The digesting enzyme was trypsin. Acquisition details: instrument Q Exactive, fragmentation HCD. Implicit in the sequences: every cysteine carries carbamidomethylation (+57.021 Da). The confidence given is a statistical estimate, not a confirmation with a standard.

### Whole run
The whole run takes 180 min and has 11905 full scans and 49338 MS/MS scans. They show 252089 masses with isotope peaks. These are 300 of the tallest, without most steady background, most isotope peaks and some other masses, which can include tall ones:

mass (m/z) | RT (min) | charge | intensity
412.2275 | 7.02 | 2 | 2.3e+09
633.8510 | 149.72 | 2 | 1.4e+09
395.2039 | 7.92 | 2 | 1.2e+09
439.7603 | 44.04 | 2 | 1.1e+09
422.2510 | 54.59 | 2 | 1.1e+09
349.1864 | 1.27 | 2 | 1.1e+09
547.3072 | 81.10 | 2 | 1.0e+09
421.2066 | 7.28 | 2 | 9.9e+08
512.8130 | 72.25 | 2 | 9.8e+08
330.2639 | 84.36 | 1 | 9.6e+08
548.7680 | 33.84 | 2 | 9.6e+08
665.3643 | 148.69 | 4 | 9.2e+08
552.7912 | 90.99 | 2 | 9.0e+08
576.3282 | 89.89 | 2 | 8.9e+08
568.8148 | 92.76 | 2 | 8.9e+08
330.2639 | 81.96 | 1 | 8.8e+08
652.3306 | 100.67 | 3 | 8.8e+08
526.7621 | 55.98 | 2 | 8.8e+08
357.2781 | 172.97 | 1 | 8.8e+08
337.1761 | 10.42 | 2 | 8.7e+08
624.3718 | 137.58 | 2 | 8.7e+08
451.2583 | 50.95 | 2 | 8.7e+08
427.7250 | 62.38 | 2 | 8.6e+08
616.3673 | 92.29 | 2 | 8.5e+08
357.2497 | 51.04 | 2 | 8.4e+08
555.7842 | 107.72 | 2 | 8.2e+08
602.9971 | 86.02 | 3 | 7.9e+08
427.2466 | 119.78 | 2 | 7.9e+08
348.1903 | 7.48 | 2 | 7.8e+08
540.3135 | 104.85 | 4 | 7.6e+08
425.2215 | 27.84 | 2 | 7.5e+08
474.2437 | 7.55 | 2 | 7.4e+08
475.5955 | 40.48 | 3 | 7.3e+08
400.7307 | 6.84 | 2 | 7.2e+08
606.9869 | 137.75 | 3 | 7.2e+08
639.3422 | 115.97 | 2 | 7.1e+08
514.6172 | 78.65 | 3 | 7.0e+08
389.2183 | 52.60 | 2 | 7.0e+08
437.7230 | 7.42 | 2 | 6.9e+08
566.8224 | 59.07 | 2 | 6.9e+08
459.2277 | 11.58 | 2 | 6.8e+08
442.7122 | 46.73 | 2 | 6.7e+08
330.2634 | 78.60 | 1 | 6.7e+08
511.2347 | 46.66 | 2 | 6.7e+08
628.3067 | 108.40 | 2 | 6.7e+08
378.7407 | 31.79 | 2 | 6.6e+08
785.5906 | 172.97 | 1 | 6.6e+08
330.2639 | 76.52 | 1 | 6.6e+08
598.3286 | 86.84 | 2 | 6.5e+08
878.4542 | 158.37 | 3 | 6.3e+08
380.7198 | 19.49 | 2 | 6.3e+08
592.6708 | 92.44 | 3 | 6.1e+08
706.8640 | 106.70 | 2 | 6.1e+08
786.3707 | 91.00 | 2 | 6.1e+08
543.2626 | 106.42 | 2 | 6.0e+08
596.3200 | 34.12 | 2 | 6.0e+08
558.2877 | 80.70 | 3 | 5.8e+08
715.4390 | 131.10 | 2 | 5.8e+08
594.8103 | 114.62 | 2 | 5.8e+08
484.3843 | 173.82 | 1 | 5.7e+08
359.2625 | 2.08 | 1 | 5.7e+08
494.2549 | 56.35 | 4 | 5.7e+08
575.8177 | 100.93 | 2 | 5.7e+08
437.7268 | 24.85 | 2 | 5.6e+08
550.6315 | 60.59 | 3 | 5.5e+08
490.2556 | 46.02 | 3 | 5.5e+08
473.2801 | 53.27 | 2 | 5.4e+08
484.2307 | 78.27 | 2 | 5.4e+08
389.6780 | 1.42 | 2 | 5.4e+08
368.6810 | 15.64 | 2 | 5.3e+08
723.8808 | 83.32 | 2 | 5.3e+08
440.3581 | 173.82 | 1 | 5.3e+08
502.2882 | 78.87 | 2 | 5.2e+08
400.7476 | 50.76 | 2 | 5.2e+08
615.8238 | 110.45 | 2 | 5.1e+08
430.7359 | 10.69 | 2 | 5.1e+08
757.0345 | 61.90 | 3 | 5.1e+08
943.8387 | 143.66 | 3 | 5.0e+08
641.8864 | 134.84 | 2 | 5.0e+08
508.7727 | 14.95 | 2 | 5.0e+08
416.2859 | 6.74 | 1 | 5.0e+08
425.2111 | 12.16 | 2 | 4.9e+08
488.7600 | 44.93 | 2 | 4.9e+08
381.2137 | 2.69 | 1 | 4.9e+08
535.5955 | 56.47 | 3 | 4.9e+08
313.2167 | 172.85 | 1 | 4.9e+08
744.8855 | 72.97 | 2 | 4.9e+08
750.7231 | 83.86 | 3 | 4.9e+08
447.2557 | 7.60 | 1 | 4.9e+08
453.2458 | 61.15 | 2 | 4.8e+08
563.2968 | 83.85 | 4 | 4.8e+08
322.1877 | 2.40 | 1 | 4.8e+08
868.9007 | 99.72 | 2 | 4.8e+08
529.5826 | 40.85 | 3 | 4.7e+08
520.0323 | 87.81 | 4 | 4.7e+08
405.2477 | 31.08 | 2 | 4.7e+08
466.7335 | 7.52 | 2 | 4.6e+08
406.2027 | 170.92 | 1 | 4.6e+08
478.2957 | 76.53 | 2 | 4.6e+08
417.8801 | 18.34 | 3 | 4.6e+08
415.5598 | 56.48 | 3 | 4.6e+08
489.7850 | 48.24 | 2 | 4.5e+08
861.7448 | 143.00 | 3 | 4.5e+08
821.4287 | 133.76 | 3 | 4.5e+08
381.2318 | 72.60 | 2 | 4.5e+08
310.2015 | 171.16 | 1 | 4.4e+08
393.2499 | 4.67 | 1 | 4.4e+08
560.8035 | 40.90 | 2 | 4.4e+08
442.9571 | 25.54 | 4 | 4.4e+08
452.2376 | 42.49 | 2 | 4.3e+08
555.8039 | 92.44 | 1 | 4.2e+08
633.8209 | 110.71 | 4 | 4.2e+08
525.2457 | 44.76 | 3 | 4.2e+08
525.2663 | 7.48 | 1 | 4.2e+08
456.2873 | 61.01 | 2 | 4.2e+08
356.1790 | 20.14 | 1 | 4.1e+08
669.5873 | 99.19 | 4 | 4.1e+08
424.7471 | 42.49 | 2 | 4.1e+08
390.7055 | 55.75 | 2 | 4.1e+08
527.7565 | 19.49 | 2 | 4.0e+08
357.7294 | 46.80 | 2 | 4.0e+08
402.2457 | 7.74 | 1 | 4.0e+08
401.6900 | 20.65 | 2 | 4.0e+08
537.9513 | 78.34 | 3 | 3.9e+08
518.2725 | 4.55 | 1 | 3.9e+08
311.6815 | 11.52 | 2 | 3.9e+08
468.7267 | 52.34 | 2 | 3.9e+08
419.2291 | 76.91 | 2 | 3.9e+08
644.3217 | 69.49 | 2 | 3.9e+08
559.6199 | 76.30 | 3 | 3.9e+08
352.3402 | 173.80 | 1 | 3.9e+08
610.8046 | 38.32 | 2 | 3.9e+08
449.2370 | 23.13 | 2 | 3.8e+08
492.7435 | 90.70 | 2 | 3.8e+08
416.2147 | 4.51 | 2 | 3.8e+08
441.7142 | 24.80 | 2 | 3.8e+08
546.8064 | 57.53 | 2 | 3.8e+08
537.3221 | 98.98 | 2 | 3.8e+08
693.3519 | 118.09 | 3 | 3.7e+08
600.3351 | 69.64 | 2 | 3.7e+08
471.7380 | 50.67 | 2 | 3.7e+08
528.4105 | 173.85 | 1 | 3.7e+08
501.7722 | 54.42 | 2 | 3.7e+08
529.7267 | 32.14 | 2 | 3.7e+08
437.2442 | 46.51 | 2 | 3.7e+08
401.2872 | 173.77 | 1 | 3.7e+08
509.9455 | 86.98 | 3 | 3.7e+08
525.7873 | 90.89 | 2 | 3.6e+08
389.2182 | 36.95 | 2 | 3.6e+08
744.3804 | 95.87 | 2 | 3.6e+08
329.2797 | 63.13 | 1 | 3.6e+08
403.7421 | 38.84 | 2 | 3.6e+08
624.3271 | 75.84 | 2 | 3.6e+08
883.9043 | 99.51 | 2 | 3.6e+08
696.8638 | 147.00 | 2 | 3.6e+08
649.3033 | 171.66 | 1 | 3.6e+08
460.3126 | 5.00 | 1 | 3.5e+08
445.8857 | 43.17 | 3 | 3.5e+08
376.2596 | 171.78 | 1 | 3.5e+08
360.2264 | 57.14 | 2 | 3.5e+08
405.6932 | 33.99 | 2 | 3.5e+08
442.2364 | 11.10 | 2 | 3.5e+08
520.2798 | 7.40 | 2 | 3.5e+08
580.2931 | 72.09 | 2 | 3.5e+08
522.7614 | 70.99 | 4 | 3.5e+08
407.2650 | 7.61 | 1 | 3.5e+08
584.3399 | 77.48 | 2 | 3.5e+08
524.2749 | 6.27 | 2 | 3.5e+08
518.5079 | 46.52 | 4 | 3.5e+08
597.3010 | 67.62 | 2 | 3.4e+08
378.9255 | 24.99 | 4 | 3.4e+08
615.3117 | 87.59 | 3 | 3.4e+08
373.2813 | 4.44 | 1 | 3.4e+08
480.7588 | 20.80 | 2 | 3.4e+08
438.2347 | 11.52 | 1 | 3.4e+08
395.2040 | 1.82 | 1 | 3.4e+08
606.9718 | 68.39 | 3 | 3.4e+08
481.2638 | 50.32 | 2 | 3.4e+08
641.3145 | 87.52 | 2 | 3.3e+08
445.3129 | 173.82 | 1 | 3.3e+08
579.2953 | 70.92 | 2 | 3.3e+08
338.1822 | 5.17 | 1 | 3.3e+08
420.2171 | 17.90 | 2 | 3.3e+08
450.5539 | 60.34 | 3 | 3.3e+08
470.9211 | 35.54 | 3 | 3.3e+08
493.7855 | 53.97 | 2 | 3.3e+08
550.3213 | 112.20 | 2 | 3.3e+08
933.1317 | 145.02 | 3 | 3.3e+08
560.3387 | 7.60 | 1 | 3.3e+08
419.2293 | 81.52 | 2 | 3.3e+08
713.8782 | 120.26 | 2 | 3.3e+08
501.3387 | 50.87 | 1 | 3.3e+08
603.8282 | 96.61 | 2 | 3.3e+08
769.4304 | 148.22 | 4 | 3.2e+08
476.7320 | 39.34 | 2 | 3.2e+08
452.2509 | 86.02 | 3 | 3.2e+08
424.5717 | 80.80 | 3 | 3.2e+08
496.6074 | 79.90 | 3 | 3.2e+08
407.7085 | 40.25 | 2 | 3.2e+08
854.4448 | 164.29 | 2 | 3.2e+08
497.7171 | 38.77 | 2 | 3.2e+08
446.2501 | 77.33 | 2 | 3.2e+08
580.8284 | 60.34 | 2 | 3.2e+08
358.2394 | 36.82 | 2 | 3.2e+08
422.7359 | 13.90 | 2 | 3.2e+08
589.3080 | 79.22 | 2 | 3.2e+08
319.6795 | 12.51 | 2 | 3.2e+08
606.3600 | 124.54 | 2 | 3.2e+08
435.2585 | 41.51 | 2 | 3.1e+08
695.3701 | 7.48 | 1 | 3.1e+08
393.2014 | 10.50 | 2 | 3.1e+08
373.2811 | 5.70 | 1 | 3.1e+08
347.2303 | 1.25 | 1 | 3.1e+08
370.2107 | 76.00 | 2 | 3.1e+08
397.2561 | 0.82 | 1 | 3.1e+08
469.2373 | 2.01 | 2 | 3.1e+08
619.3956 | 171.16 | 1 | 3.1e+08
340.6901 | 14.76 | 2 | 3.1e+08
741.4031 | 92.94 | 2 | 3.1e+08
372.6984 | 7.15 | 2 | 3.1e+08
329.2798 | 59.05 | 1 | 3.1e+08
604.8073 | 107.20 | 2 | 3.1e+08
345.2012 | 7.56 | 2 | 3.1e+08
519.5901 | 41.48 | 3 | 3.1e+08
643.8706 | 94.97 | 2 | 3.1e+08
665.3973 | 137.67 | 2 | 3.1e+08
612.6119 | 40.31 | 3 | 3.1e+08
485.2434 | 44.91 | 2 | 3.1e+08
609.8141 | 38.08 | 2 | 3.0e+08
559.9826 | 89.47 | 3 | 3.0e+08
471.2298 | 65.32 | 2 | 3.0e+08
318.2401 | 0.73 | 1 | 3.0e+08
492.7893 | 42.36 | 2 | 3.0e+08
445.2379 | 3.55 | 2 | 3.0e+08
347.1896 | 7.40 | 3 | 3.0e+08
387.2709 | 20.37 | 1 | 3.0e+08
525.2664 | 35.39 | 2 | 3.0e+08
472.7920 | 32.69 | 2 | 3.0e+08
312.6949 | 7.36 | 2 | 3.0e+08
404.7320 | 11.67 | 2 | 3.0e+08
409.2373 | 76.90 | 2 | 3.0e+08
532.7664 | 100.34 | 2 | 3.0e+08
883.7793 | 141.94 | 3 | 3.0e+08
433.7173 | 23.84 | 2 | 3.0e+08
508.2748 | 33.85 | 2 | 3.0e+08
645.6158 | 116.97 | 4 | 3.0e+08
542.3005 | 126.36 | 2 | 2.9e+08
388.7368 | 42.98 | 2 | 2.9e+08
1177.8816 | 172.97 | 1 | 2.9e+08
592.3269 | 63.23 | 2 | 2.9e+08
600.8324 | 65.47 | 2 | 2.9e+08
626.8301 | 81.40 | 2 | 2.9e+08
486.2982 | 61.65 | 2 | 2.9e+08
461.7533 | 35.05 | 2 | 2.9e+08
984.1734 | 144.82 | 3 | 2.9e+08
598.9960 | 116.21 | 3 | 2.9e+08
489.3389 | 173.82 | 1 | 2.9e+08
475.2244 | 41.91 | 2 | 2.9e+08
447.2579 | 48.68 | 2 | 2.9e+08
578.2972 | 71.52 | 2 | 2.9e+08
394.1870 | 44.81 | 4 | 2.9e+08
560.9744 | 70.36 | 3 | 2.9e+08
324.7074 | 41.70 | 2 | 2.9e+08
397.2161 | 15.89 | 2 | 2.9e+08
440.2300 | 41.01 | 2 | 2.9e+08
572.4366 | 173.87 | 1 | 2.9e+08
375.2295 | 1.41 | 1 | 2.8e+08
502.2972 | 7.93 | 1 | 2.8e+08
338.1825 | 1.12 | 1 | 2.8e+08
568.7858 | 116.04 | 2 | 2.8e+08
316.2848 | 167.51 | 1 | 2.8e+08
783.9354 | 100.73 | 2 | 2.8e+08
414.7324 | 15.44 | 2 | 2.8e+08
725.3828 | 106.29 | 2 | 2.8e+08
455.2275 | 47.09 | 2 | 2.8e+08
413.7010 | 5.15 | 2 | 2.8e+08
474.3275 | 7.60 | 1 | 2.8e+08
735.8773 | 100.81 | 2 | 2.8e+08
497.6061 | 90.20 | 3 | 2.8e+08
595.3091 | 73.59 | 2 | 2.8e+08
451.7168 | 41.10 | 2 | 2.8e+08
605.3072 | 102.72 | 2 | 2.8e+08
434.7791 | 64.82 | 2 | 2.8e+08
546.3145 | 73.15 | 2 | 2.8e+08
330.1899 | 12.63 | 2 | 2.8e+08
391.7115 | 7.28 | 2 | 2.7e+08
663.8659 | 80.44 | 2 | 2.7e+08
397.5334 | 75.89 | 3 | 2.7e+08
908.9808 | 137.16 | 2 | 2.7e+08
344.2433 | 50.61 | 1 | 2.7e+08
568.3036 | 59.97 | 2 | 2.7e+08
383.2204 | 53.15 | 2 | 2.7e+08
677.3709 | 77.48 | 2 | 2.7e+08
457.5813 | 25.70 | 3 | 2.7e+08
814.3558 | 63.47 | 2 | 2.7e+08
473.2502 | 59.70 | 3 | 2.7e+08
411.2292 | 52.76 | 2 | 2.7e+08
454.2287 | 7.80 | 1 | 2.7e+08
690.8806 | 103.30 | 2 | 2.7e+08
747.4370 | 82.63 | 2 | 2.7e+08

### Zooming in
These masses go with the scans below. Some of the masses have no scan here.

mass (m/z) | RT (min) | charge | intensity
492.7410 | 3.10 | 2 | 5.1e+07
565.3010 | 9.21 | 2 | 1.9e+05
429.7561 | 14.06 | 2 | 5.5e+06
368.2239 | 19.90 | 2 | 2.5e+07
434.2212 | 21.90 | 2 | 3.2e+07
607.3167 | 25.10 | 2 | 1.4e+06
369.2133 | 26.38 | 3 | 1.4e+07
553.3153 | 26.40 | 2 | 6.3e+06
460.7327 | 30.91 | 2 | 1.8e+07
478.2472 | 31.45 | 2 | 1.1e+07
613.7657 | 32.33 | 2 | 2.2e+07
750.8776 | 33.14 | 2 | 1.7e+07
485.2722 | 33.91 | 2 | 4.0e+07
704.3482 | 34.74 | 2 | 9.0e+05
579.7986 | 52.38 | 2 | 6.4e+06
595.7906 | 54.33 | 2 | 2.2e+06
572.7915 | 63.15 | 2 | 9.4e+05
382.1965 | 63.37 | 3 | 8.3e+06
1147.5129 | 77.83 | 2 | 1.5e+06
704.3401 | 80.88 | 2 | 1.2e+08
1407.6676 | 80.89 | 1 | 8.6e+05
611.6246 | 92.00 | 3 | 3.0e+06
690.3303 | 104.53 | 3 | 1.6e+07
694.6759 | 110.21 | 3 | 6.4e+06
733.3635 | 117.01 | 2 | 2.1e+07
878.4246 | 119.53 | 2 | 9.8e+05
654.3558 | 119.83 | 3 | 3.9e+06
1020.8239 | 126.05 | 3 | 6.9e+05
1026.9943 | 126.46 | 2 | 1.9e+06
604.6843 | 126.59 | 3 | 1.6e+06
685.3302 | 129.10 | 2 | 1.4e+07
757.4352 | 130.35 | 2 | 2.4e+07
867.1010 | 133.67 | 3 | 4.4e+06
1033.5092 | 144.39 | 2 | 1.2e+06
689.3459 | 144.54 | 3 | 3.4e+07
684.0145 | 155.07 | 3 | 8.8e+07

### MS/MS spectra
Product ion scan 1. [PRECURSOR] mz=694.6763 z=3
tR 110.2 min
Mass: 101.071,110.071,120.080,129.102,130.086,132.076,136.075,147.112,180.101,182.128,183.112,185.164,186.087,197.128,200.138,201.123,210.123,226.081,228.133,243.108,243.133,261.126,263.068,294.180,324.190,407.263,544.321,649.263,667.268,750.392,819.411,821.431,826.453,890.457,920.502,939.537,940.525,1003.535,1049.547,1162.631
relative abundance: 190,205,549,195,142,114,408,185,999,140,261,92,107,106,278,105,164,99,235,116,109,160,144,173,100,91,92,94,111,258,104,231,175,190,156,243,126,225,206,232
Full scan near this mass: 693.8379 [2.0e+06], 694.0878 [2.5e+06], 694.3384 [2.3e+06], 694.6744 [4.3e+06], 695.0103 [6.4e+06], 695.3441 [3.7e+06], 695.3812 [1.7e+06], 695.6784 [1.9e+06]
Interpreted peaks:
120.080 immonium F
939.537 y8-CH4SO
1003.535 y8
110.071 immonium H
129.102 y1-H2O
101.071 immonium Q
890.457 y7
147.112 y1
826.453 y7-CH4SO
294.180 y2
261.126 b2
130.086 y1-NH3
667.268 b6
197.128 b2-CH4SO
819.411 y6
649.263 b6-H2O
544.321 y4
407.263 y3
Proposed peptides:
* IM[Oxidation]DGSFANQVLAQM[Oxidation]HLFK | very strong, 99%

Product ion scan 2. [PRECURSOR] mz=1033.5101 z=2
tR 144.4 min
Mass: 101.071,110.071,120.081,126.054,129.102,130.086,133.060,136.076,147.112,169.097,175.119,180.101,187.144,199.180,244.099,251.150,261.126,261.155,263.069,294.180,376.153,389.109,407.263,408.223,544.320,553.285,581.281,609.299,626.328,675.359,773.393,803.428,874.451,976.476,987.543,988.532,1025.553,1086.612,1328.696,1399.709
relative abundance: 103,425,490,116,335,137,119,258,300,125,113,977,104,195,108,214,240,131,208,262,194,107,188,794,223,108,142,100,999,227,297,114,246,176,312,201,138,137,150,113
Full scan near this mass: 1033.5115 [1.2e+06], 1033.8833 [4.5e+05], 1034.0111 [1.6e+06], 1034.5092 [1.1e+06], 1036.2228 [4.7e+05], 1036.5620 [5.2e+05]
Relative to scan 1, this peptide measures about 16.00 Da lighter. Shared peaks include that scan's b2, y1, y2, y3 and y4. Moved by the same mass: that scan's y6 to 803.428, y7 to 874.451, y8 to 987.543.
Interpreted peaks:
120.081 immonium F
110.071 immonium H
129.102 y1-H2O
987.543 y8
147.112 y1
294.180 y2
874.451 y7
261.126 b2
675.359 y5
544.320 y4
376.153 b3
407.263 y3
1328.696 y11
130.086 y1-NH3
1086.612 y9
803.428 y6
101.071 immonium Q
Proposed peptides:
* IM[Oxidation]DGSFANQVLAQMHLFK | very strong, 99%

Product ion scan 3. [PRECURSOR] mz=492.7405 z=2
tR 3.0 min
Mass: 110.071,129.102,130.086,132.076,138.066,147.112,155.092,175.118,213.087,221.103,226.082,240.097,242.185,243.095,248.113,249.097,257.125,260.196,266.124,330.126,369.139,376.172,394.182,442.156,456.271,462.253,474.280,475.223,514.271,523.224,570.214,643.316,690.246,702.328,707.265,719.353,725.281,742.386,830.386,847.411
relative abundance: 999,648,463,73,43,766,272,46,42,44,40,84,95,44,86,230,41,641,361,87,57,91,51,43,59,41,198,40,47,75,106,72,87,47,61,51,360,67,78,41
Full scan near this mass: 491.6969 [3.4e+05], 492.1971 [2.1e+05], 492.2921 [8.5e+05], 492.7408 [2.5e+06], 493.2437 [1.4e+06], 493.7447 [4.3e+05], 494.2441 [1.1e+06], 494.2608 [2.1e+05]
Interpreted peaks:
110.071 immonium H
147.112 y1
129.102 y1-H2O
260.196 y2
130.086 y1-NH3
266.124 b2
725.281 b6
249.097 b2-NH3
242.185 y2-H2O
376.172 b3-H2O
248.113 b2-H2O
830.386 y7-NH3
523.224 b4
707.265 b6-H2O
394.182 b3
719.353 y6
702.328 y6-NH3
257.125 int QQ
462.253 y4
847.411 y7
Proposed peptides:
* HQQESDIK | very strong, 99%

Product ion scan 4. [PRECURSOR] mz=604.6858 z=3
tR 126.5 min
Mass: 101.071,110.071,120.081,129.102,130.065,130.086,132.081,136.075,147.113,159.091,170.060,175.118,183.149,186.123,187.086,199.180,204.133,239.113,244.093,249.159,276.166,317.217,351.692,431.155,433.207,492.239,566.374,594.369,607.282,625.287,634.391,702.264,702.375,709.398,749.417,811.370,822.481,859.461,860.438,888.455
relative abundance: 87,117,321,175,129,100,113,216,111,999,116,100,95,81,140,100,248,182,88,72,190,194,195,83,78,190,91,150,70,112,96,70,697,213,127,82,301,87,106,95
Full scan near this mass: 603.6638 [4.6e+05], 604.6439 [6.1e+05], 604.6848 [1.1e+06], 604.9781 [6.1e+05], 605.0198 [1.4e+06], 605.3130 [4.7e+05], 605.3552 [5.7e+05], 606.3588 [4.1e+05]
Interpreted peaks:
120.081 immonium F
822.481 b8
204.133 y2
709.398 b7
317.217 y3
129.102 y1-H2O
749.417 y7
147.113 y1
130.086 y1-NH3
634.391 y6
101.071 immonium Q
859.461 y8-H2O
186.123 y2-H2O
433.207 int DGFI
Proposed peptides:
* IDVRPGALIQDGFIIGK | strong, 90%

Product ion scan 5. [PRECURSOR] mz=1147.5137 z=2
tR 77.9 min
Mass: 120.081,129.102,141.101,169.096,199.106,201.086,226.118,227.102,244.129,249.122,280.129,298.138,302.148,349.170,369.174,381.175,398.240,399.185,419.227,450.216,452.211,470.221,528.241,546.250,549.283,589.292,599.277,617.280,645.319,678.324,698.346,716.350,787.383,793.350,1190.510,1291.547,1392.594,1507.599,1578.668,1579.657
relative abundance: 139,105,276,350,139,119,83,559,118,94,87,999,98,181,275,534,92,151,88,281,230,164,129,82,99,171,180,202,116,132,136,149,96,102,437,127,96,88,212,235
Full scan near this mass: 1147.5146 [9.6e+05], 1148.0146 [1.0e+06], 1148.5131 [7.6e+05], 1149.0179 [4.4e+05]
Interpreted peaks:
298.138 b3
227.102 int PE
1190.510 y11
169.096 b2
450.216 y4
141.101 a2
369.174 b4
452.211 b5-H2O
1578.668 y15
617.280 b6
349.170 y3
599.277 b6-H2O
589.292 a6
470.221 b5
399.185 int PEAT
716.350 b7
120.081 immonium F
199.106 int TP
698.346 b7-H2O
678.324 y6
1291.547 y12
201.086 int EA
244.129 y2-H2O
645.319 int PEATFV
129.102 y1-H2O
793.350 y7
549.283 y5
787.383 b8
1392.594 y13
249.122 int TF
419.227 int ATFV
280.129 b3-H2O
546.250 int PEATF
Proposed peptides:
* APEATFVADTTPNDADEVTSDK | very strong, 99%

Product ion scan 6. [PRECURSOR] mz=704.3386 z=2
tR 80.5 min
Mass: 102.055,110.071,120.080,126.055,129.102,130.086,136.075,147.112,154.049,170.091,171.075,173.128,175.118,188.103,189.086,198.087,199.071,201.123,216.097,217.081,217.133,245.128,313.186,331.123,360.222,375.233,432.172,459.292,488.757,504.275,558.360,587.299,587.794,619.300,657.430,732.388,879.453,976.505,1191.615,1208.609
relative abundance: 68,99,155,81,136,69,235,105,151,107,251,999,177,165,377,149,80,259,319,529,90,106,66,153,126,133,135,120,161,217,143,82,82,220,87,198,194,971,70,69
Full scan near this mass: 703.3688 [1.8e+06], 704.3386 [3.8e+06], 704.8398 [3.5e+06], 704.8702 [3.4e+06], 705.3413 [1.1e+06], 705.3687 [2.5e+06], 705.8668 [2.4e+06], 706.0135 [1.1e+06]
Interpreted peaks:
173.128 int SL-CO
976.505 y8
217.081 b2
189.086 a2
216.097 int NT
201.123 int SL
619.300 y5
504.275 y4
732.388 y6
879.453 y7
175.118 y1
188.103 int NT-CO
488.757 y8++
120.080 immonium F
331.123 b3
198.087 int NT-H2O
432.172 b4
375.233 y3
245.128 int PF
217.133 int PF-CO
587.794 y10-NH3++
587.299 y10-H2O++
199.071 b2-H2O
102.055 immonium E
Proposed peptides:
* SENTPFIDESLR | very strong, 99%

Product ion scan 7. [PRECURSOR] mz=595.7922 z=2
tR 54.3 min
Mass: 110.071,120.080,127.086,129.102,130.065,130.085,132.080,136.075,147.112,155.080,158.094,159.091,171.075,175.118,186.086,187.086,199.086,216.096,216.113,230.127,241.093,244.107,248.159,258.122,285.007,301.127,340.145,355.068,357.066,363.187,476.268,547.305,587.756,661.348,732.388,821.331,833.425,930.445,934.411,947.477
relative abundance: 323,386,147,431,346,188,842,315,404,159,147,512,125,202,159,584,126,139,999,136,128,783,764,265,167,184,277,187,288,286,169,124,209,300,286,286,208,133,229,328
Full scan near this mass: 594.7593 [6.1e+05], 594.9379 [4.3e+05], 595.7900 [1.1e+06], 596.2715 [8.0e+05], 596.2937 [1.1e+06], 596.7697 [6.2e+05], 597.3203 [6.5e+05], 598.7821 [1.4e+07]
Interpreted peaks:
216.113 a2
244.107 b2
248.159 y2
159.091 immonium W
129.102 y1-H2O
147.112 y1
947.477 y9
661.348 y6
363.187 y3
732.388 y7
833.425 y8
130.085 y1-NH3
301.127 int WN
476.268 y4
186.086 int AN
216.096 int NT
930.445 y9-NH3
547.305 y5
Proposed peptides:
* GWNTANALDTK | very strong, 99%

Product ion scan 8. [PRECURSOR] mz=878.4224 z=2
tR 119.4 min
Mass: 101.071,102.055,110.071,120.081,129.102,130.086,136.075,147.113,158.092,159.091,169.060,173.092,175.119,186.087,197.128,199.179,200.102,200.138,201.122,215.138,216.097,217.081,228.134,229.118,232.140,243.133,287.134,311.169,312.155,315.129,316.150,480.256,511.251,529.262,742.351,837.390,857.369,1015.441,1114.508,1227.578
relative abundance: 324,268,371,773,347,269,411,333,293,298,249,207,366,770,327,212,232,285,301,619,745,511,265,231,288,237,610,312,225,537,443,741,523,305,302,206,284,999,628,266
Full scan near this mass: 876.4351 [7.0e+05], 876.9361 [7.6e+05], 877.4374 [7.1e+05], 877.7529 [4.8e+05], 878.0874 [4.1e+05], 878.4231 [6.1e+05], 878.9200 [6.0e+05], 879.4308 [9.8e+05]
Interpreted peaks:
1015.441 y9
120.081 immonium F
216.097 int SQ
480.256 y4
1114.508 y10
215.138 a2
287.134 int SQA
511.251 b5-H2O
175.119 y1
101.071 immonium Q
529.262 b5
742.351 y6
201.122 int IS
158.092 y1-NH3
857.369 y7
102.055 a1
1227.578 y11
243.133 b2
200.102 int QA
312.155 b3-H2O
Proposed peptides:
* EISQALVSADFDGFTR | strong, 90%

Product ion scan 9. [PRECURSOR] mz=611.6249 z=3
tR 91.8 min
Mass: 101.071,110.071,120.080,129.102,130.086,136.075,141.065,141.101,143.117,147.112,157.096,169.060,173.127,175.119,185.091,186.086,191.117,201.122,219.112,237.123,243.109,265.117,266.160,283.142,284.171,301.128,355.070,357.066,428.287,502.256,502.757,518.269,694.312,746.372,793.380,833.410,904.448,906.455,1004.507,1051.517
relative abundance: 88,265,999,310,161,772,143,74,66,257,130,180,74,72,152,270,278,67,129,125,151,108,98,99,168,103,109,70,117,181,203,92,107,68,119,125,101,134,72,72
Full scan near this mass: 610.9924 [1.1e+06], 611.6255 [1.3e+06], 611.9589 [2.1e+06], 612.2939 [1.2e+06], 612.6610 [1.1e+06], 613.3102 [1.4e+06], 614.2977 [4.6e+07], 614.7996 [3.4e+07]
Interpreted peaks:
120.080 immonium F
136.075 immonium Y
129.102 y1-H2O
191.117 int FA-CO
186.086 b2
110.071 immonium H
147.112 y1
169.060 b2-NH3
284.171 y2
130.086 y1-NH3
243.109 b3
219.112 int FA
833.410 y7
237.123 int TY-CO
265.117 int TY
301.128 int YH
904.448 y8
266.160 y2-H2O
518.269 y4
101.071 immonium Q
1051.517 y9
Proposed peptides:
* ANGQFTYFASDIAYHK | very strong, 99%

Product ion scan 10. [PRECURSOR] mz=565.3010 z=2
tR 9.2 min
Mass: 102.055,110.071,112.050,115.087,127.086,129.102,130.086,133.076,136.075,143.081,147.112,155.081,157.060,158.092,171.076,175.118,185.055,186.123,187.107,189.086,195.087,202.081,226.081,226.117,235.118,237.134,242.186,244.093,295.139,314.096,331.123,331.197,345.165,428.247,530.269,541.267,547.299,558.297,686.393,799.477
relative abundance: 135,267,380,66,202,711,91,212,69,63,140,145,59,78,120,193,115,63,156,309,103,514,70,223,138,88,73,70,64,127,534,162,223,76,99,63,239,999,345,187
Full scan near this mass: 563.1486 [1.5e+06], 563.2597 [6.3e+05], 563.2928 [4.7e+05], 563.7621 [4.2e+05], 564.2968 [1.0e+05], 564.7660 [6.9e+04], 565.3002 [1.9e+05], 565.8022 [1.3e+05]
Interpreted peaks:
558.297 y5
331.123 b3
202.081 b2
686.393 y6
175.118 y1
799.477 y7
102.055 immonium E
314.096 b3-NH3
185.055 b2-NH3
158.092 y1-NH3
541.267 y5-NH3
Proposed peptides:
* SNELKPSQAR | very strong, 99%

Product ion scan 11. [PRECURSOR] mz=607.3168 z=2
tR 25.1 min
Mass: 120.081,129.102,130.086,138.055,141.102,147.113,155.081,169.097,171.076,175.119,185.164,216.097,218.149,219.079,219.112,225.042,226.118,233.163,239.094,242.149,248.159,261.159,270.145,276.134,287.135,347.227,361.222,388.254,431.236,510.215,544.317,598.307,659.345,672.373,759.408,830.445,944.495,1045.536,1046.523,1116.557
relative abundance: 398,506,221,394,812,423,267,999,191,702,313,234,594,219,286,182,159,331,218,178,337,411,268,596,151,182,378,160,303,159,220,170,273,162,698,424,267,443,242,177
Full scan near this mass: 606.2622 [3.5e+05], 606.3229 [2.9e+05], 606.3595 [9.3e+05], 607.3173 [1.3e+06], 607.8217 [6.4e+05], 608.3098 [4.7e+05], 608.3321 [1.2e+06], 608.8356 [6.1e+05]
Interpreted peaks:
169.097 b2
141.102 a2
175.119 y1
759.408 y7
1045.536 y10
830.445 y8
431.236 y4
270.145 b3
944.495 y9
216.097 int TN
544.317 y5
242.149 a3
1116.557 y11
598.307 parent-H2O++
672.373 y6
287.135 int ATN
Proposed peptides:
* PATNASQLAANR | very strong, 99%

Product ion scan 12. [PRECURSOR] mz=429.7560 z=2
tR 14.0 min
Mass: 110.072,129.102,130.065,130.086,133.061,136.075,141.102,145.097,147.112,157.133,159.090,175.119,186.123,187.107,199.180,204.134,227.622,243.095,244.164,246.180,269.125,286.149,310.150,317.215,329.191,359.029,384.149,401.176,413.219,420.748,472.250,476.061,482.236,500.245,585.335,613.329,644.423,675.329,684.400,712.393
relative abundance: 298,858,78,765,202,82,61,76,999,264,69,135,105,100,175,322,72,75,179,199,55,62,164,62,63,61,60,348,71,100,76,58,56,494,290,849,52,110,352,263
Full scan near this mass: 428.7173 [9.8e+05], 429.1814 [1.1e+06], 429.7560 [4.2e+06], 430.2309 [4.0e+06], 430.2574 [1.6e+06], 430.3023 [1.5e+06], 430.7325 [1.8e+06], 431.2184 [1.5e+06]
Interpreted peaks:
147.112 y1
129.102 y1-H2O
613.329 b5
130.086 y1-NH3
500.245 b4
684.400 a6
401.176 b3
585.335 a5
712.393 b6
246.180 y2
420.748 parent-H2O++
472.250 a4
286.149 b2
384.149 b3-NH3
482.236 b4-H2O
269.125 b2-NH3
Proposed peptides:
* ERDVLVK | moderate, 80%

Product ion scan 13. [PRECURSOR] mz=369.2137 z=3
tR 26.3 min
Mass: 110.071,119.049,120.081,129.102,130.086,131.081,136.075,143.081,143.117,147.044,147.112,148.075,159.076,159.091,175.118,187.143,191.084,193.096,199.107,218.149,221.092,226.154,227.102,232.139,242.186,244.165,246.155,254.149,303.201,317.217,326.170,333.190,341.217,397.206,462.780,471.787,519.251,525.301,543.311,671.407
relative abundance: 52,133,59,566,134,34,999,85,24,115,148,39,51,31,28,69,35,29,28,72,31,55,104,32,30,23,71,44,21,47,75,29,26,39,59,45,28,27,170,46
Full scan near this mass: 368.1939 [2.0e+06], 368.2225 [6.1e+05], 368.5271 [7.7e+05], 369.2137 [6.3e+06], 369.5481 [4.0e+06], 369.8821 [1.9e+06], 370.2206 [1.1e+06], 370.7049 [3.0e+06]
Interpreted peaks:
136.075 immonium Y
129.102 y1-H2O
543.311 y5
147.112 y1
130.086 y1-NH3
227.102 int PE
326.170 int PEV
218.149 y2
462.780 y9-H2O++
226.154 int KP
159.076 int GT
317.217 y3
671.407 y6
471.787 y9++
397.206 int PEVA
131.081 int GT-CO
221.092 b2
242.186 int LK
193.096 a2
199.107 int PE-CO
525.301 y5-H2O
Proposed peptides:
* YGTLKPEVAK | very strong, 99%

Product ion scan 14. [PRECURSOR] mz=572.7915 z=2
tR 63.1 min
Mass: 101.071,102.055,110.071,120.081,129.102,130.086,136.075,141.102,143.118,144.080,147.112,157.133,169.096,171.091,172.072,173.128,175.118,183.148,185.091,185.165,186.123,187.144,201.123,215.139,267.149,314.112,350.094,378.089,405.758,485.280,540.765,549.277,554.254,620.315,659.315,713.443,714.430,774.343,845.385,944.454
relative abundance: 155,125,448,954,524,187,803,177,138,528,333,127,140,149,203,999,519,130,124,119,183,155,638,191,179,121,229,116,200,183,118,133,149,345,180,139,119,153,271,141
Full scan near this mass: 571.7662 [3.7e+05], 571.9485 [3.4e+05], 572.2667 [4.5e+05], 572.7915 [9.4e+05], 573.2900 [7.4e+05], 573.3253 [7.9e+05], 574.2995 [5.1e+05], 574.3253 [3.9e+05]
Interpreted peaks:
173.128 a2
120.081 immonium F
201.123 b2
175.118 y1
110.071 immonium H
845.385 y7
659.315 y5
774.343 y6
944.454 y8
102.055 immonium E
Proposed peptides:
* SLVADAFEHR | very strong, 99%

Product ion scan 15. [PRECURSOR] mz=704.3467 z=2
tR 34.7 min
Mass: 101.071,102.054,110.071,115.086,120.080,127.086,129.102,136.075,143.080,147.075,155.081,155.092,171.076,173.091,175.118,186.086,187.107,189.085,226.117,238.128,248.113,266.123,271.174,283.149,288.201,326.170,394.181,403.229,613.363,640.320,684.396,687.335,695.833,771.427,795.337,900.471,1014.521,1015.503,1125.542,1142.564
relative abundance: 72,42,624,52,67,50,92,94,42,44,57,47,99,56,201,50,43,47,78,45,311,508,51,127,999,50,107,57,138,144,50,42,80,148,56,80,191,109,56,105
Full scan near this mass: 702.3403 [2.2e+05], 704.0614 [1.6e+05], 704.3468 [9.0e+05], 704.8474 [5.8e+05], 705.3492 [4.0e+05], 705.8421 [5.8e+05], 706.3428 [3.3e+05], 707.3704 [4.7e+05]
Interpreted peaks:
288.201 y2
110.071 immonium H
266.123 b3
248.113 b3-H2O
175.118 y1
1014.521 y9
771.427 y7
640.320 y11++
613.363 y5
394.181 b4
1142.564 y10
900.471 y8
695.833 parent-NH3++
101.071 a2
403.229 y3
795.337 b8
1125.542 y10-NH3
271.174 y2-NH3
326.170 int PID
684.396 y6
238.128 a3
102.054 immonium E
Proposed peptides:
* GAHQNESAPIDLR | very strong, 99%

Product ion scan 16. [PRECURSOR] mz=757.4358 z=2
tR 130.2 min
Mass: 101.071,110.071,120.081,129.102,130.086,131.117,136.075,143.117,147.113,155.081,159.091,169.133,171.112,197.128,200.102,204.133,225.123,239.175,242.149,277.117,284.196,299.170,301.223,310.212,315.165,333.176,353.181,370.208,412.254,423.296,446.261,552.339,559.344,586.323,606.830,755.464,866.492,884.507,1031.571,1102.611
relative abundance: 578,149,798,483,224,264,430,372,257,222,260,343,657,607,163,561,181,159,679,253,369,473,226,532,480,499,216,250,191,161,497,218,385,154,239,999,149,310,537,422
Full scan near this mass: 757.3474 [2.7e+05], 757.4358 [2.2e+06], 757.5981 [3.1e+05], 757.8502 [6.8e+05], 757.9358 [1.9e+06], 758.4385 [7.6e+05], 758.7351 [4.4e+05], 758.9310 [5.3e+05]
Interpreted peaks:
755.464 y7
120.081 immonium F
242.149 int LQ
171.112 b2
197.128 int PV
101.071 immonium Q
204.133 y2
1031.571 y9
310.212 int PVL
333.176 y3
446.261 y4
129.102 y1-H2O
315.165 y3-H2O
299.170 int GLQ
1102.611 y10
559.344 y5
143.117 a2
284.196 b3
169.133 int PV-CO
884.507 y8
147.113 y1
277.117 int FE
370.208 int GLQA
606.830 y11-H2O++
130.086 y1-NH3
552.339 int PVLIE
412.254 b4
200.102 int QA
423.296 int PVLI
866.492 y8-H2O
Proposed peptides:
* LGLQAFEPVLIEGK | very strong, 99%

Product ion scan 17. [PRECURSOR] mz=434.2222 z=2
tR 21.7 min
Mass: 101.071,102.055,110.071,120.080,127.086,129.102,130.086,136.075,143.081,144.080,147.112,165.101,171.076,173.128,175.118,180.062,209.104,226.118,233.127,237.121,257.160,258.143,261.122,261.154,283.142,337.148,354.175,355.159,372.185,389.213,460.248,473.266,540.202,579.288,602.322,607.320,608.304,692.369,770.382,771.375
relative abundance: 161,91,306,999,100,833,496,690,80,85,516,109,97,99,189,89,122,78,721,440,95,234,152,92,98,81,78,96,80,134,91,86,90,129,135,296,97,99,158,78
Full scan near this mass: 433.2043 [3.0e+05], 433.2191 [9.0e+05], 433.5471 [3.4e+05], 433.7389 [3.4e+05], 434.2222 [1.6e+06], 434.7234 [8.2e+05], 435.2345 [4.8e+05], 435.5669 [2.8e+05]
Interpreted peaks:
120.080 immonium F
129.102 y1-H2O
233.127 a2
136.075 immonium Y
147.112 y1
130.086 y1-NH3
607.320 y5
258.143 y2-NH3
101.071 immonium Q
770.382 y6
261.122 b2
389.213 y3
257.160 y2-H2O
460.248 y4
372.185 y3-NH3
Proposed peptides:
* PYFANQK | very strong, 99%

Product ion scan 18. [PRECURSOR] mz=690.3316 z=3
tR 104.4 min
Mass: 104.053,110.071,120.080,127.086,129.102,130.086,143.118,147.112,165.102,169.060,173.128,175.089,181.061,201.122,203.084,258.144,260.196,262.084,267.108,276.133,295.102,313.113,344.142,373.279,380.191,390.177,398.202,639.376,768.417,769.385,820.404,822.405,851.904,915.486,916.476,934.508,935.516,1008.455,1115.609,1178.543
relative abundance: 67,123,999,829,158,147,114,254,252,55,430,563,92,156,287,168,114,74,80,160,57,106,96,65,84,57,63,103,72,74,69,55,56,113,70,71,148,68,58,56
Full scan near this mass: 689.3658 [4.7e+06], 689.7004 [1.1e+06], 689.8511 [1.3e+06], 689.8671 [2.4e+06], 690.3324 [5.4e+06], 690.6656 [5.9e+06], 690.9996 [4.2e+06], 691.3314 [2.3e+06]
Interpreted peaks:
120.080 immonium F
175.089 a2
173.128 int SL-CO
203.084 b2
147.112 y1
276.133 int FQ
129.102 y1-H2O
201.122 int SL
130.086 y1-NH3
110.071 immonium H
260.196 y2
915.486 y7
639.376 y5
380.191 int HEL
267.108 int EH
262.084 int NM[Oxidation]
768.417 y6
104.053 immonium M
373.279 y3
1115.609 y9
390.177 int FQN
851.904 y14-NH3++
Proposed peptides:
* AMFQNM[Oxidation]TNSLFEHELIK | very strong, 98%

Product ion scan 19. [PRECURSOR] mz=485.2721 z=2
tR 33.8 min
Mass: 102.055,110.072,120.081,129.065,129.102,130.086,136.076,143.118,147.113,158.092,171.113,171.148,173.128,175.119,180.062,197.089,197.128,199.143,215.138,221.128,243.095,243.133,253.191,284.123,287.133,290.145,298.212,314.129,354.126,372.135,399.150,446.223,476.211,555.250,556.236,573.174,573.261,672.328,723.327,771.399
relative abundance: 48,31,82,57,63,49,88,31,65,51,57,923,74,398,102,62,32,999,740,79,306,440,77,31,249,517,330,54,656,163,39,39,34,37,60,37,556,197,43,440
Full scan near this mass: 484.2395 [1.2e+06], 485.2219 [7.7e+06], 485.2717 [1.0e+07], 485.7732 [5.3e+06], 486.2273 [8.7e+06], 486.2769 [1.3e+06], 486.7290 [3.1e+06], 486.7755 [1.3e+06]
Interpreted peaks:
199.143 b2
171.148 a2
573.261 y5
290.145 y2
771.399 y7
175.119 y1
298.212 b3
287.133 y5++
672.328 y6
556.236 y5-NH3
158.092 y1-NH3
399.150 int PADD
555.250 y5-H2O
476.211 y4
197.128 int VP
284.123 int PAD
Proposed peptides:
* VVVVPADDR | very strong, 99%

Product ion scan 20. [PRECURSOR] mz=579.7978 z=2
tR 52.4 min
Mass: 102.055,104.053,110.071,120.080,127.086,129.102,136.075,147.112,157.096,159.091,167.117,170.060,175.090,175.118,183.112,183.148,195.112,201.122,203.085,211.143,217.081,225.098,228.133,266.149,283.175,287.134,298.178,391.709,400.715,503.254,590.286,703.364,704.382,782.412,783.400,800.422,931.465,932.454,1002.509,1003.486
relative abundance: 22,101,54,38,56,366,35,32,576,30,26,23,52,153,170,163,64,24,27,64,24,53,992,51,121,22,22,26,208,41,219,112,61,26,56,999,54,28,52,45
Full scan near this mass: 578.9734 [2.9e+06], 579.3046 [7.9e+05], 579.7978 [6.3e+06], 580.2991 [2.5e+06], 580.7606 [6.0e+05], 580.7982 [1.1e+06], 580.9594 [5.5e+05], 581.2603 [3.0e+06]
Interpreted peaks:
800.422 y7
228.133 b3
157.096 b2
129.102 a2
590.286 y5
400.715 y7++
183.112 int LS-H2O
183.148 int PL-CO
175.118 y1
703.364 y6
104.053 immonium M
211.143 int PL
783.400 y7-NH3
931.465 y8
175.090 int AM-CO
503.254 y4
203.085 int AM
391.709 y7-H2O++
782.412 y7-H2O
201.122 int LS
102.055 immonium E
287.134 y2-NH3
Proposed peptides:
* GVAMPLSAQER | very strong, 99%

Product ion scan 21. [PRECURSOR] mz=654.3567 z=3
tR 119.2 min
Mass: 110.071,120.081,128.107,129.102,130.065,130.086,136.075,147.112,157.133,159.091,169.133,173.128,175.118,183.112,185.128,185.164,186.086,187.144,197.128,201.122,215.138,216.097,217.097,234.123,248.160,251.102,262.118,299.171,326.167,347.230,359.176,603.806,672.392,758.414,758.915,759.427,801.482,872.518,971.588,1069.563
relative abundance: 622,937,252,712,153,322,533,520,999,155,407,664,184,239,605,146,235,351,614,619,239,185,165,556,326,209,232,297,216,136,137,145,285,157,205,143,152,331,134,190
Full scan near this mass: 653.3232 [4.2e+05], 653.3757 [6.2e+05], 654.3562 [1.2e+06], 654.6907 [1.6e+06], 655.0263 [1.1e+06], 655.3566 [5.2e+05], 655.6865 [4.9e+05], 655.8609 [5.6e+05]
Interpreted peaks:
157.133 a2
120.081 immonium F
129.102 y1-H2O
173.128 int VT-CO
110.071 immonium H
201.122 int VT
197.128 int PV
185.128 b2
234.123 int NF-CO
136.075 immonium Y
147.112 y1
169.133 int PV-CO
248.160 y2
130.086 y1-NH3
299.171 b3
672.392 y6
183.112 int VT-H2O
186.086 int AN
262.118 int NF
758.915 y13++ 13C
1069.563 y9
758.414 y13++
603.806 y10++
347.230 y3
Proposed peptides:
* LANFPVIHSFYPVEVTK | very strong, 99%

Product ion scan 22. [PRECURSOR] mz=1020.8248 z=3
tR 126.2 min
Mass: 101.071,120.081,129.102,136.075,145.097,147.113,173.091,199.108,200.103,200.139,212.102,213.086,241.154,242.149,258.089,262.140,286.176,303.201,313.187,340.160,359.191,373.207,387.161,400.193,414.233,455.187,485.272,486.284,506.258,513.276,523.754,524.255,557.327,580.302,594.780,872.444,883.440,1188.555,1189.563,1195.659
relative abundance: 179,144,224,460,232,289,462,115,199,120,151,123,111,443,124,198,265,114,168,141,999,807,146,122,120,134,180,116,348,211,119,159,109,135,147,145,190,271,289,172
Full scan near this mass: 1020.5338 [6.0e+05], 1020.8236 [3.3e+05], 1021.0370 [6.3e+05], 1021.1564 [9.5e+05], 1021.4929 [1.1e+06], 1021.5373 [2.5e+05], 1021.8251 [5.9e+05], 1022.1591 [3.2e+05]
Interpreted peaks:
359.191 y3
136.075 immonium Y
506.258 y4
147.113 y1
1189.563 y10 13C
1188.555 y10
129.102 y1-H2O
513.276 b4
262.140 y2
883.440 b7
101.071 immonium Q
594.780 y10++
120.081 immonium F
340.160 int PNQ
580.302 b9++
455.187 int PNQD
400.193 b3
523.754 b8++
Proposed peptides:
* ENRLPCIYLVDSGGANLPNQDEVFPDK | strong, 90%

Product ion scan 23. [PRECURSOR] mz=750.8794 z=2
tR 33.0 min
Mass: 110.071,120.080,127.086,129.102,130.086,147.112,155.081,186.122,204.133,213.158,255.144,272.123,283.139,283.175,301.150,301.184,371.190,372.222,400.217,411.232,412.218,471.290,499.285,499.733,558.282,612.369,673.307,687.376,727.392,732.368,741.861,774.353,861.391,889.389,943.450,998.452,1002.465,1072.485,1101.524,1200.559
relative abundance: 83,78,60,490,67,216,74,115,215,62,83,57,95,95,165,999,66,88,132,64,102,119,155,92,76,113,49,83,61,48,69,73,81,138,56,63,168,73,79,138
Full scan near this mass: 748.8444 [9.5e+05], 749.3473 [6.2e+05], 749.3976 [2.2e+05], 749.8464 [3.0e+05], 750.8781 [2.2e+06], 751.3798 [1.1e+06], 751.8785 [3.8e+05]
Interpreted peaks:
301.184 y3
129.102 y1-H2O
147.112 y1
204.133 y2
1002.465 y9
301.150 b3
499.285 b5
1200.559 b11
889.389 y8
400.217 b4
471.290 a5
186.122 b2
612.369 b6
412.218 y4-NH3
283.175 y3-H2O
283.139 b3-H2O
372.222 a4
1101.524 y10
558.282 y5
155.081 int PG
1072.485 b10
774.353 y7
741.861 parent-H2O++
130.086 y1-NH3
371.190 int GDVV
411.232 y4-H2O
213.158 int VI
727.392 b7
127.086 int PG-CO
272.123 int GDV
943.450 b9
673.307 y6
Proposed peptides:
* KGDVVIDTDEQPGK | very strong, 99%

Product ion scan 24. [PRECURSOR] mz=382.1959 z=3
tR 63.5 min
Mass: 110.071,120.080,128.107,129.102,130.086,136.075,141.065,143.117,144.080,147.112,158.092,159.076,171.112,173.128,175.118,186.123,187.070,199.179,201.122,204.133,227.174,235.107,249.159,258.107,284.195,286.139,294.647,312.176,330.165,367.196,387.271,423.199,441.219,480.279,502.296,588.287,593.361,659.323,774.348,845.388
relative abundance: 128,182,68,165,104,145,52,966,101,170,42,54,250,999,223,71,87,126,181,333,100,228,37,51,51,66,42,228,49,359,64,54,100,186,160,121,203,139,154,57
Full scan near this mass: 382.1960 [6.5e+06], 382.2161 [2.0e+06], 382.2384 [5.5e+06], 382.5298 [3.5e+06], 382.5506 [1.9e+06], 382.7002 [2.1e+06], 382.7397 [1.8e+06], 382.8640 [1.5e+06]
The same neutral mass as scan 14, at another charge and at about the same time. Shared peaks include that scan's b2, y1, y5, y6 and y7.
Interpreted peaks:
173.128 a2
143.117 int VA-CO
171.112 int VA
312.176 y2
175.118 y1
120.080 immonium F
201.122 b2
774.348 y6
659.323 y5
110.071 immonium H
588.287 y4
441.219 y3
187.070 int AD
286.139 int VAD
845.388 y7
423.199 y7++
159.076 int AD-CO
258.107 int ADA
284.195 int LVA
330.165 y5++
158.092 y1-NH3
294.647 y4++
Proposed peptides:
* SLVADAFEHR | very strong, 99%

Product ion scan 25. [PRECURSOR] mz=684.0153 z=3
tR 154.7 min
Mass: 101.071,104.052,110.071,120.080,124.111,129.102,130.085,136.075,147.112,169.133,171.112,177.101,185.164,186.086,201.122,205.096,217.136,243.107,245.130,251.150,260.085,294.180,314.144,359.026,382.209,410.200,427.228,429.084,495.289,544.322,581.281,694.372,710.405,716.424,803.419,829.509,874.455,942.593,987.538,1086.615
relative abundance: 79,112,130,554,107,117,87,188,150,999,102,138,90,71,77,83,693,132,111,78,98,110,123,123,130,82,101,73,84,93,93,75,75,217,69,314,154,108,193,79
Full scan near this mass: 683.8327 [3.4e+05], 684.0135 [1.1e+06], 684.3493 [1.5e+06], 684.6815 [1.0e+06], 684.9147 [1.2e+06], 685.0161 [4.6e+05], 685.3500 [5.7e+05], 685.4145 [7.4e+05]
Against scan 2, this peptide measures about 15.98 Da lighter. The peaks in common include scan 2's y1, y2, y4, y6, y7, y8 and y9.
Interpreted peaks:
217.136 a2
120.080 immonium F
987.538 y8
874.455 y7
147.112 y1
110.071 immonium H
314.144 int ANQ
129.102 y1-H2O
104.052 immonium M
245.130 b2
294.180 y2
260.085 int DGS
544.322 y4
130.085 y1-NH3
1086.615 y9
101.071 immonium Q
803.419 y6
Proposed peptides:
* IMDGSFANQVLAQMHLFK | strong, 90%

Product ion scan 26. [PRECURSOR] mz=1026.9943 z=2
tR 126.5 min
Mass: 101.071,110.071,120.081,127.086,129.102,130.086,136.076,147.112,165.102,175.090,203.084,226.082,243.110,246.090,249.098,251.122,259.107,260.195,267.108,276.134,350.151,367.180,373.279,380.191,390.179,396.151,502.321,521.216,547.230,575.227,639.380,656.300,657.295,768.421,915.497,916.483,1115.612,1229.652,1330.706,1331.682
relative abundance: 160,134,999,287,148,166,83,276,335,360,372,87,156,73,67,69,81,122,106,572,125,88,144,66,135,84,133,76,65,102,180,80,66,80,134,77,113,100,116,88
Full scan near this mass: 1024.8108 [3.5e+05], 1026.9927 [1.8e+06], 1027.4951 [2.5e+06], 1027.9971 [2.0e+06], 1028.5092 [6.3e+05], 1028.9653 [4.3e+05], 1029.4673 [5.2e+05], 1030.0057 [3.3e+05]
Relative to scan 18, the neutral mass is about 16.00 Da lighter. Recurring here: scan 18's b2, y1, y2, y3, y5, y6, y7 and y9.
Interpreted peaks:
120.081 immonium F
276.134 int FQ
203.084 b2
175.090 a2
147.112 y1
639.380 y5
130.086 y1-NH3
101.071 immonium Q
243.110 int QN
129.102 y1-H2O
373.279 y3
390.179 int FQN
915.497 y7
110.071 immonium H
502.321 y4
350.151 b3
260.195 y2
1330.706 y11
1115.612 y9
267.108 int EH
575.227 b5-NH3
1229.652 y10
396.151 int EHE
768.421 y6
521.216 int MFQN
246.090 int NM
249.098 int EH-H2O
380.191 int HEL
Proposed peptides:
* AMFQNMTNSLFEHELIK | very strong, 99%

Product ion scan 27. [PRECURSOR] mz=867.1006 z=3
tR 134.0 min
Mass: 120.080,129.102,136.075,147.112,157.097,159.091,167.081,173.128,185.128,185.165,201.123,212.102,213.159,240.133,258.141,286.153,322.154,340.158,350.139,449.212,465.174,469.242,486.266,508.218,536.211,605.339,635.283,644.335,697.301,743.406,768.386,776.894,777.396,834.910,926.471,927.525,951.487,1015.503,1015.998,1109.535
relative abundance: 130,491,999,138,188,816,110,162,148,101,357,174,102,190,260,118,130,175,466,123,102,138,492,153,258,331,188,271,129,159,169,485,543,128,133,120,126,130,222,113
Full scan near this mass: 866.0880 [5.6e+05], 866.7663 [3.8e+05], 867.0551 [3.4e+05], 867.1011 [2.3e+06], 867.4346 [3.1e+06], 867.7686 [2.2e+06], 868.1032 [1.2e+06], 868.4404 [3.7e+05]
Interpreted peaks:
136.075 immonium Y
159.091 immonium W
777.396 y14++ 13C
486.266 y4
129.102 y1-H2O
776.894 y14++
350.139 b3
644.335 y6
258.141 y2-NH3
536.211 b4
157.097 int VG
635.283 b5
212.102 int PN
768.386 y14-NH3++
743.406 y7
508.218 a4
185.128 int LA
469.242 y4-NH3
147.112 y1
926.471 y17++
697.301 int PNYNHA
927.525 y9
286.153 int WV
465.174 int DYW
213.159 int VL
185.165 int VL-CO
Proposed peptides:
* ADYWVLALDPNYNHALVGTPNQK | strong, 90%

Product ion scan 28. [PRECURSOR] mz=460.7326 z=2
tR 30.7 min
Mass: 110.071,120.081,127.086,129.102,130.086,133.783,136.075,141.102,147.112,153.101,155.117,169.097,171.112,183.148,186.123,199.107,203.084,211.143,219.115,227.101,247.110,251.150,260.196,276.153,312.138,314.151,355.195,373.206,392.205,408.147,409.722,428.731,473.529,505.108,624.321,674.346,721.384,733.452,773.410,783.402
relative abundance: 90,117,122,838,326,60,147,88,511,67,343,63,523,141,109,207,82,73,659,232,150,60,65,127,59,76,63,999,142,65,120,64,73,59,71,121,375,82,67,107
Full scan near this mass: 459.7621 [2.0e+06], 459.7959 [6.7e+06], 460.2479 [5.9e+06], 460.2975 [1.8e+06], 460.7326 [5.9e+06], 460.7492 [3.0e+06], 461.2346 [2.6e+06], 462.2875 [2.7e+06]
Interpreted peaks:
373.206 y3
129.102 y1-H2O
219.115 a2
147.112 y1
130.086 y1-NH3
247.110 b2
276.153 y2
674.346 y6
314.151 b3-CH4SO
773.410 y7
428.731 parent-CH4SO++
355.195 y3-H2O
Proposed peptides:
* M[Oxidation]VMAVPEK | strong, 90%

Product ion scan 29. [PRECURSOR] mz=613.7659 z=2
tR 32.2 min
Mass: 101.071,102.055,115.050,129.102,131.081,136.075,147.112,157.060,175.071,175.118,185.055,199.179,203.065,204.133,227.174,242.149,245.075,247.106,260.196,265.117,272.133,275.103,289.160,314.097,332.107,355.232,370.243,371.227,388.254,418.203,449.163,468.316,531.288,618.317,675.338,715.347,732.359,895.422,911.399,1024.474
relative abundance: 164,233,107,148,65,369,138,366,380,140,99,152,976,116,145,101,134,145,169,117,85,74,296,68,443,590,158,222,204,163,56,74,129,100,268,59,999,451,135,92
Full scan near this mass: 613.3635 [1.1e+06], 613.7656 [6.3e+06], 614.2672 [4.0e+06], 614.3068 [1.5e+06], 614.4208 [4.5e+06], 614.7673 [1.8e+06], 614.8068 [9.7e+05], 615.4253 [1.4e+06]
Interpreted peaks:
732.359 y7
203.065 b2
895.422 y8
332.107 b3
175.071 a2
136.075 immonium Y
289.160 y2
675.338 y6
102.055 immonium E
418.203 y3
175.118 y1
245.075 int DE
531.288 y4
115.050 int GG
618.317 y5
185.055 b2-H2O
272.133 y2-NH3
314.097 b3-H2O
Proposed peptides:
* SDEYGGSLENR | very strong, 99%

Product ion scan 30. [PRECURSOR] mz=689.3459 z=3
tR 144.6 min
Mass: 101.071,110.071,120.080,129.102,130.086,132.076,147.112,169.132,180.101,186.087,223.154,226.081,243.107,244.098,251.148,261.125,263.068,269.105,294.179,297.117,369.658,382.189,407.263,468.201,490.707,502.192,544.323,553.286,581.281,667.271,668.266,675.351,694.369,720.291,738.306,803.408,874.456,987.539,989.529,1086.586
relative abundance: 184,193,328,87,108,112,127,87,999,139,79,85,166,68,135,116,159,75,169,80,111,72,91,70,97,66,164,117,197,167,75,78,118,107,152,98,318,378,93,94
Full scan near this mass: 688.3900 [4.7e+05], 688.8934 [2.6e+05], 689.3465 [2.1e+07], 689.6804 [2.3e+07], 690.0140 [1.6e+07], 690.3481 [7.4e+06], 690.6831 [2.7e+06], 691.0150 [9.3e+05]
Same neutral mass as scan 2, at another charge and at about the same time. Recurring here: that scan's b2, y1, y2, y3, y4, y7 and y8.
Interpreted peaks:
987.539 y8
120.080 immonium F
874.456 y7
110.071 immonium H
101.071 immonium Q
294.179 y2
667.271 b6
243.107 int NQ
544.323 y4
263.068 int M[Oxidation]D
738.306 b7
186.087 int AN
251.148 int HL
147.112 y1
261.125 b2
130.086 y1-NH3
720.291 b7-H2O
407.263 y3
129.102 y1-H2O
223.154 int HL-CO
269.105 int MH
382.189 int MHL
468.201 int AQMH
502.192 b5-H2O
Proposed peptides:
* IM[Oxidation]DGSFANQVLAQMHLFK | very strong, 99%

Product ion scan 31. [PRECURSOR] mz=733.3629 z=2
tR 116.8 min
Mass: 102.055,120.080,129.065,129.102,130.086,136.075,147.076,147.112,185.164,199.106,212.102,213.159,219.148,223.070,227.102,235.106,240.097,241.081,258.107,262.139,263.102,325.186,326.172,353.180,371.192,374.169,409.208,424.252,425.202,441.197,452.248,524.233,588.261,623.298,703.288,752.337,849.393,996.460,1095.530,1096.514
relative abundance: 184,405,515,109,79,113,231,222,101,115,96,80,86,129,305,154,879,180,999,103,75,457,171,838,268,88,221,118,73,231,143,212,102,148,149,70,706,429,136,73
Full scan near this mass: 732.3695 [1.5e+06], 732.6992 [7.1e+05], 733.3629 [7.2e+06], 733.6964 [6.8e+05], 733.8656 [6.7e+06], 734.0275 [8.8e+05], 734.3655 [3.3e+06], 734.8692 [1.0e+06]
Interpreted peaks:
258.107 b2
240.097 b2-H2O
353.180 b3-H2O
849.393 y7
996.460 y8
120.080 immonium F
227.102 int PE
371.192 b3
441.197 int PEVD
147.112 y1
409.208 y3
524.233 y4
102.055 a1
241.081 b2-NH3
326.172 int PEV
235.106 int DF-CO
703.288 int PEVDFD
623.298 y5
452.248 b4-H2O
1095.530 y9
199.106 int PE-CO
129.102 y1-H2O
262.139 y2
588.261 int PEVDF
185.164 int IV-CO
374.169 int FPE
213.159 int IV
130.086 y1-NH3
263.102 int DF
425.202 y7++
752.337 y6
Proposed peptides:
* EQIVFPEVDFDK | very strong, 99%

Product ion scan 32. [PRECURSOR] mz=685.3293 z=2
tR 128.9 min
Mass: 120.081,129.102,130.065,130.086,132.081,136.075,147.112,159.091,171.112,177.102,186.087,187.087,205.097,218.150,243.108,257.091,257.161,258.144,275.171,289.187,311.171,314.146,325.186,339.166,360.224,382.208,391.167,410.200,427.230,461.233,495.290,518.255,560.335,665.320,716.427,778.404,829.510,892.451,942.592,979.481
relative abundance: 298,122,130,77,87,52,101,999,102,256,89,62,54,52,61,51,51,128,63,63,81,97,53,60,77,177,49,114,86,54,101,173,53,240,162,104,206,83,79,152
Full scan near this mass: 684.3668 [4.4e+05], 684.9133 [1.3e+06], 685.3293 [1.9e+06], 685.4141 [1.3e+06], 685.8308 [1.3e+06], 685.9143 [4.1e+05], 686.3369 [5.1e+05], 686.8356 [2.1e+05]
Interpreted peaks:
159.091 immonium W
120.081 immonium F
177.102 a2
665.320 y6
518.255 y5
979.481 y9
258.144 y2-NH3
129.102 y1-H2O
778.404 y7
147.112 y1
892.451 y8
130.086 y1-NH3
275.171 y2
187.087 b2-H2O
205.097 b2
461.233 y4
257.161 y2-H2O
Proposed peptides:
* GFWSNLFGGEQK | very strong, 99%

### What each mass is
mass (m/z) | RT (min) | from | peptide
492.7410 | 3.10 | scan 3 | HQQESDIK
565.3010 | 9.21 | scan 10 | SNELKPSQAR
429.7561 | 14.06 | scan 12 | ERDVLVK (uncertain)
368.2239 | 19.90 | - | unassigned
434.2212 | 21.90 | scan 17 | PYFANQK
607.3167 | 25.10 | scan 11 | PATNASQLAANR
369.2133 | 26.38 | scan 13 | YGTLKPEVAK
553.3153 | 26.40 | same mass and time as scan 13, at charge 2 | YGTLKPEVAK
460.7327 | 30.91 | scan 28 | M[Oxidation]VMAVPEK
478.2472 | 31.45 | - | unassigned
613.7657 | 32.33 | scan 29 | SDEYGGSLENR
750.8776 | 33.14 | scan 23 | KGDVVIDTDEQPGK
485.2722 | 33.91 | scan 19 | VVVVPADDR
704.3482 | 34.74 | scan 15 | GAHQNESAPIDLR
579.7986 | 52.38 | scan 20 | GVAMPLSAQER
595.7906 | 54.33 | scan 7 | GWNTANALDTK
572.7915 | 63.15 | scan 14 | SLVADAFEHR
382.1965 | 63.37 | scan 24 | SLVADAFEHR
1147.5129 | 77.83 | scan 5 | APEATFVADTTPNDADEVTSDK
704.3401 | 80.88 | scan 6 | SENTPFIDESLR
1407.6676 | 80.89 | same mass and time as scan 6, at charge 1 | SENTPFIDESLR
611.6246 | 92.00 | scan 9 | ANGQFTYFASDIAYHK
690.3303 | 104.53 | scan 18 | AMFQNM[Oxidation]TNSLFEHELIK
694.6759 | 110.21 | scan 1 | IM[Oxidation]DGSFANQVLAQM[Oxidation]HLFK
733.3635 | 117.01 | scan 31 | EQIVFPEVDFDK
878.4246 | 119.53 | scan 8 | EISQALVSADFDGFTR
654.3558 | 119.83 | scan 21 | LANFPVIHSFYPVEVTK
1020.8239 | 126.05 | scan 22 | ENRLPCIYLVDSGGANLPNQDEVFPDK
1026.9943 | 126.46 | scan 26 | AMFQNMTNSLFEHELIK
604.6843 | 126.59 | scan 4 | IDVRPGALIQDGFIIGK
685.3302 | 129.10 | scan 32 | GFWSNLFGGEQK
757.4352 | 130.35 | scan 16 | LGLQAFEPVLIEGK
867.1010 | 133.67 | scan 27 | ADYWVLALDPNYNHALVGTPNQK
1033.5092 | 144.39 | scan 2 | IM[Oxidation]DGSFANQVLAQMHLFK
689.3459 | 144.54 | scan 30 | IM[Oxidation]DGSFANQVLAQMHLFK
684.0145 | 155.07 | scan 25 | IMDGSFANQVLAQMHLFK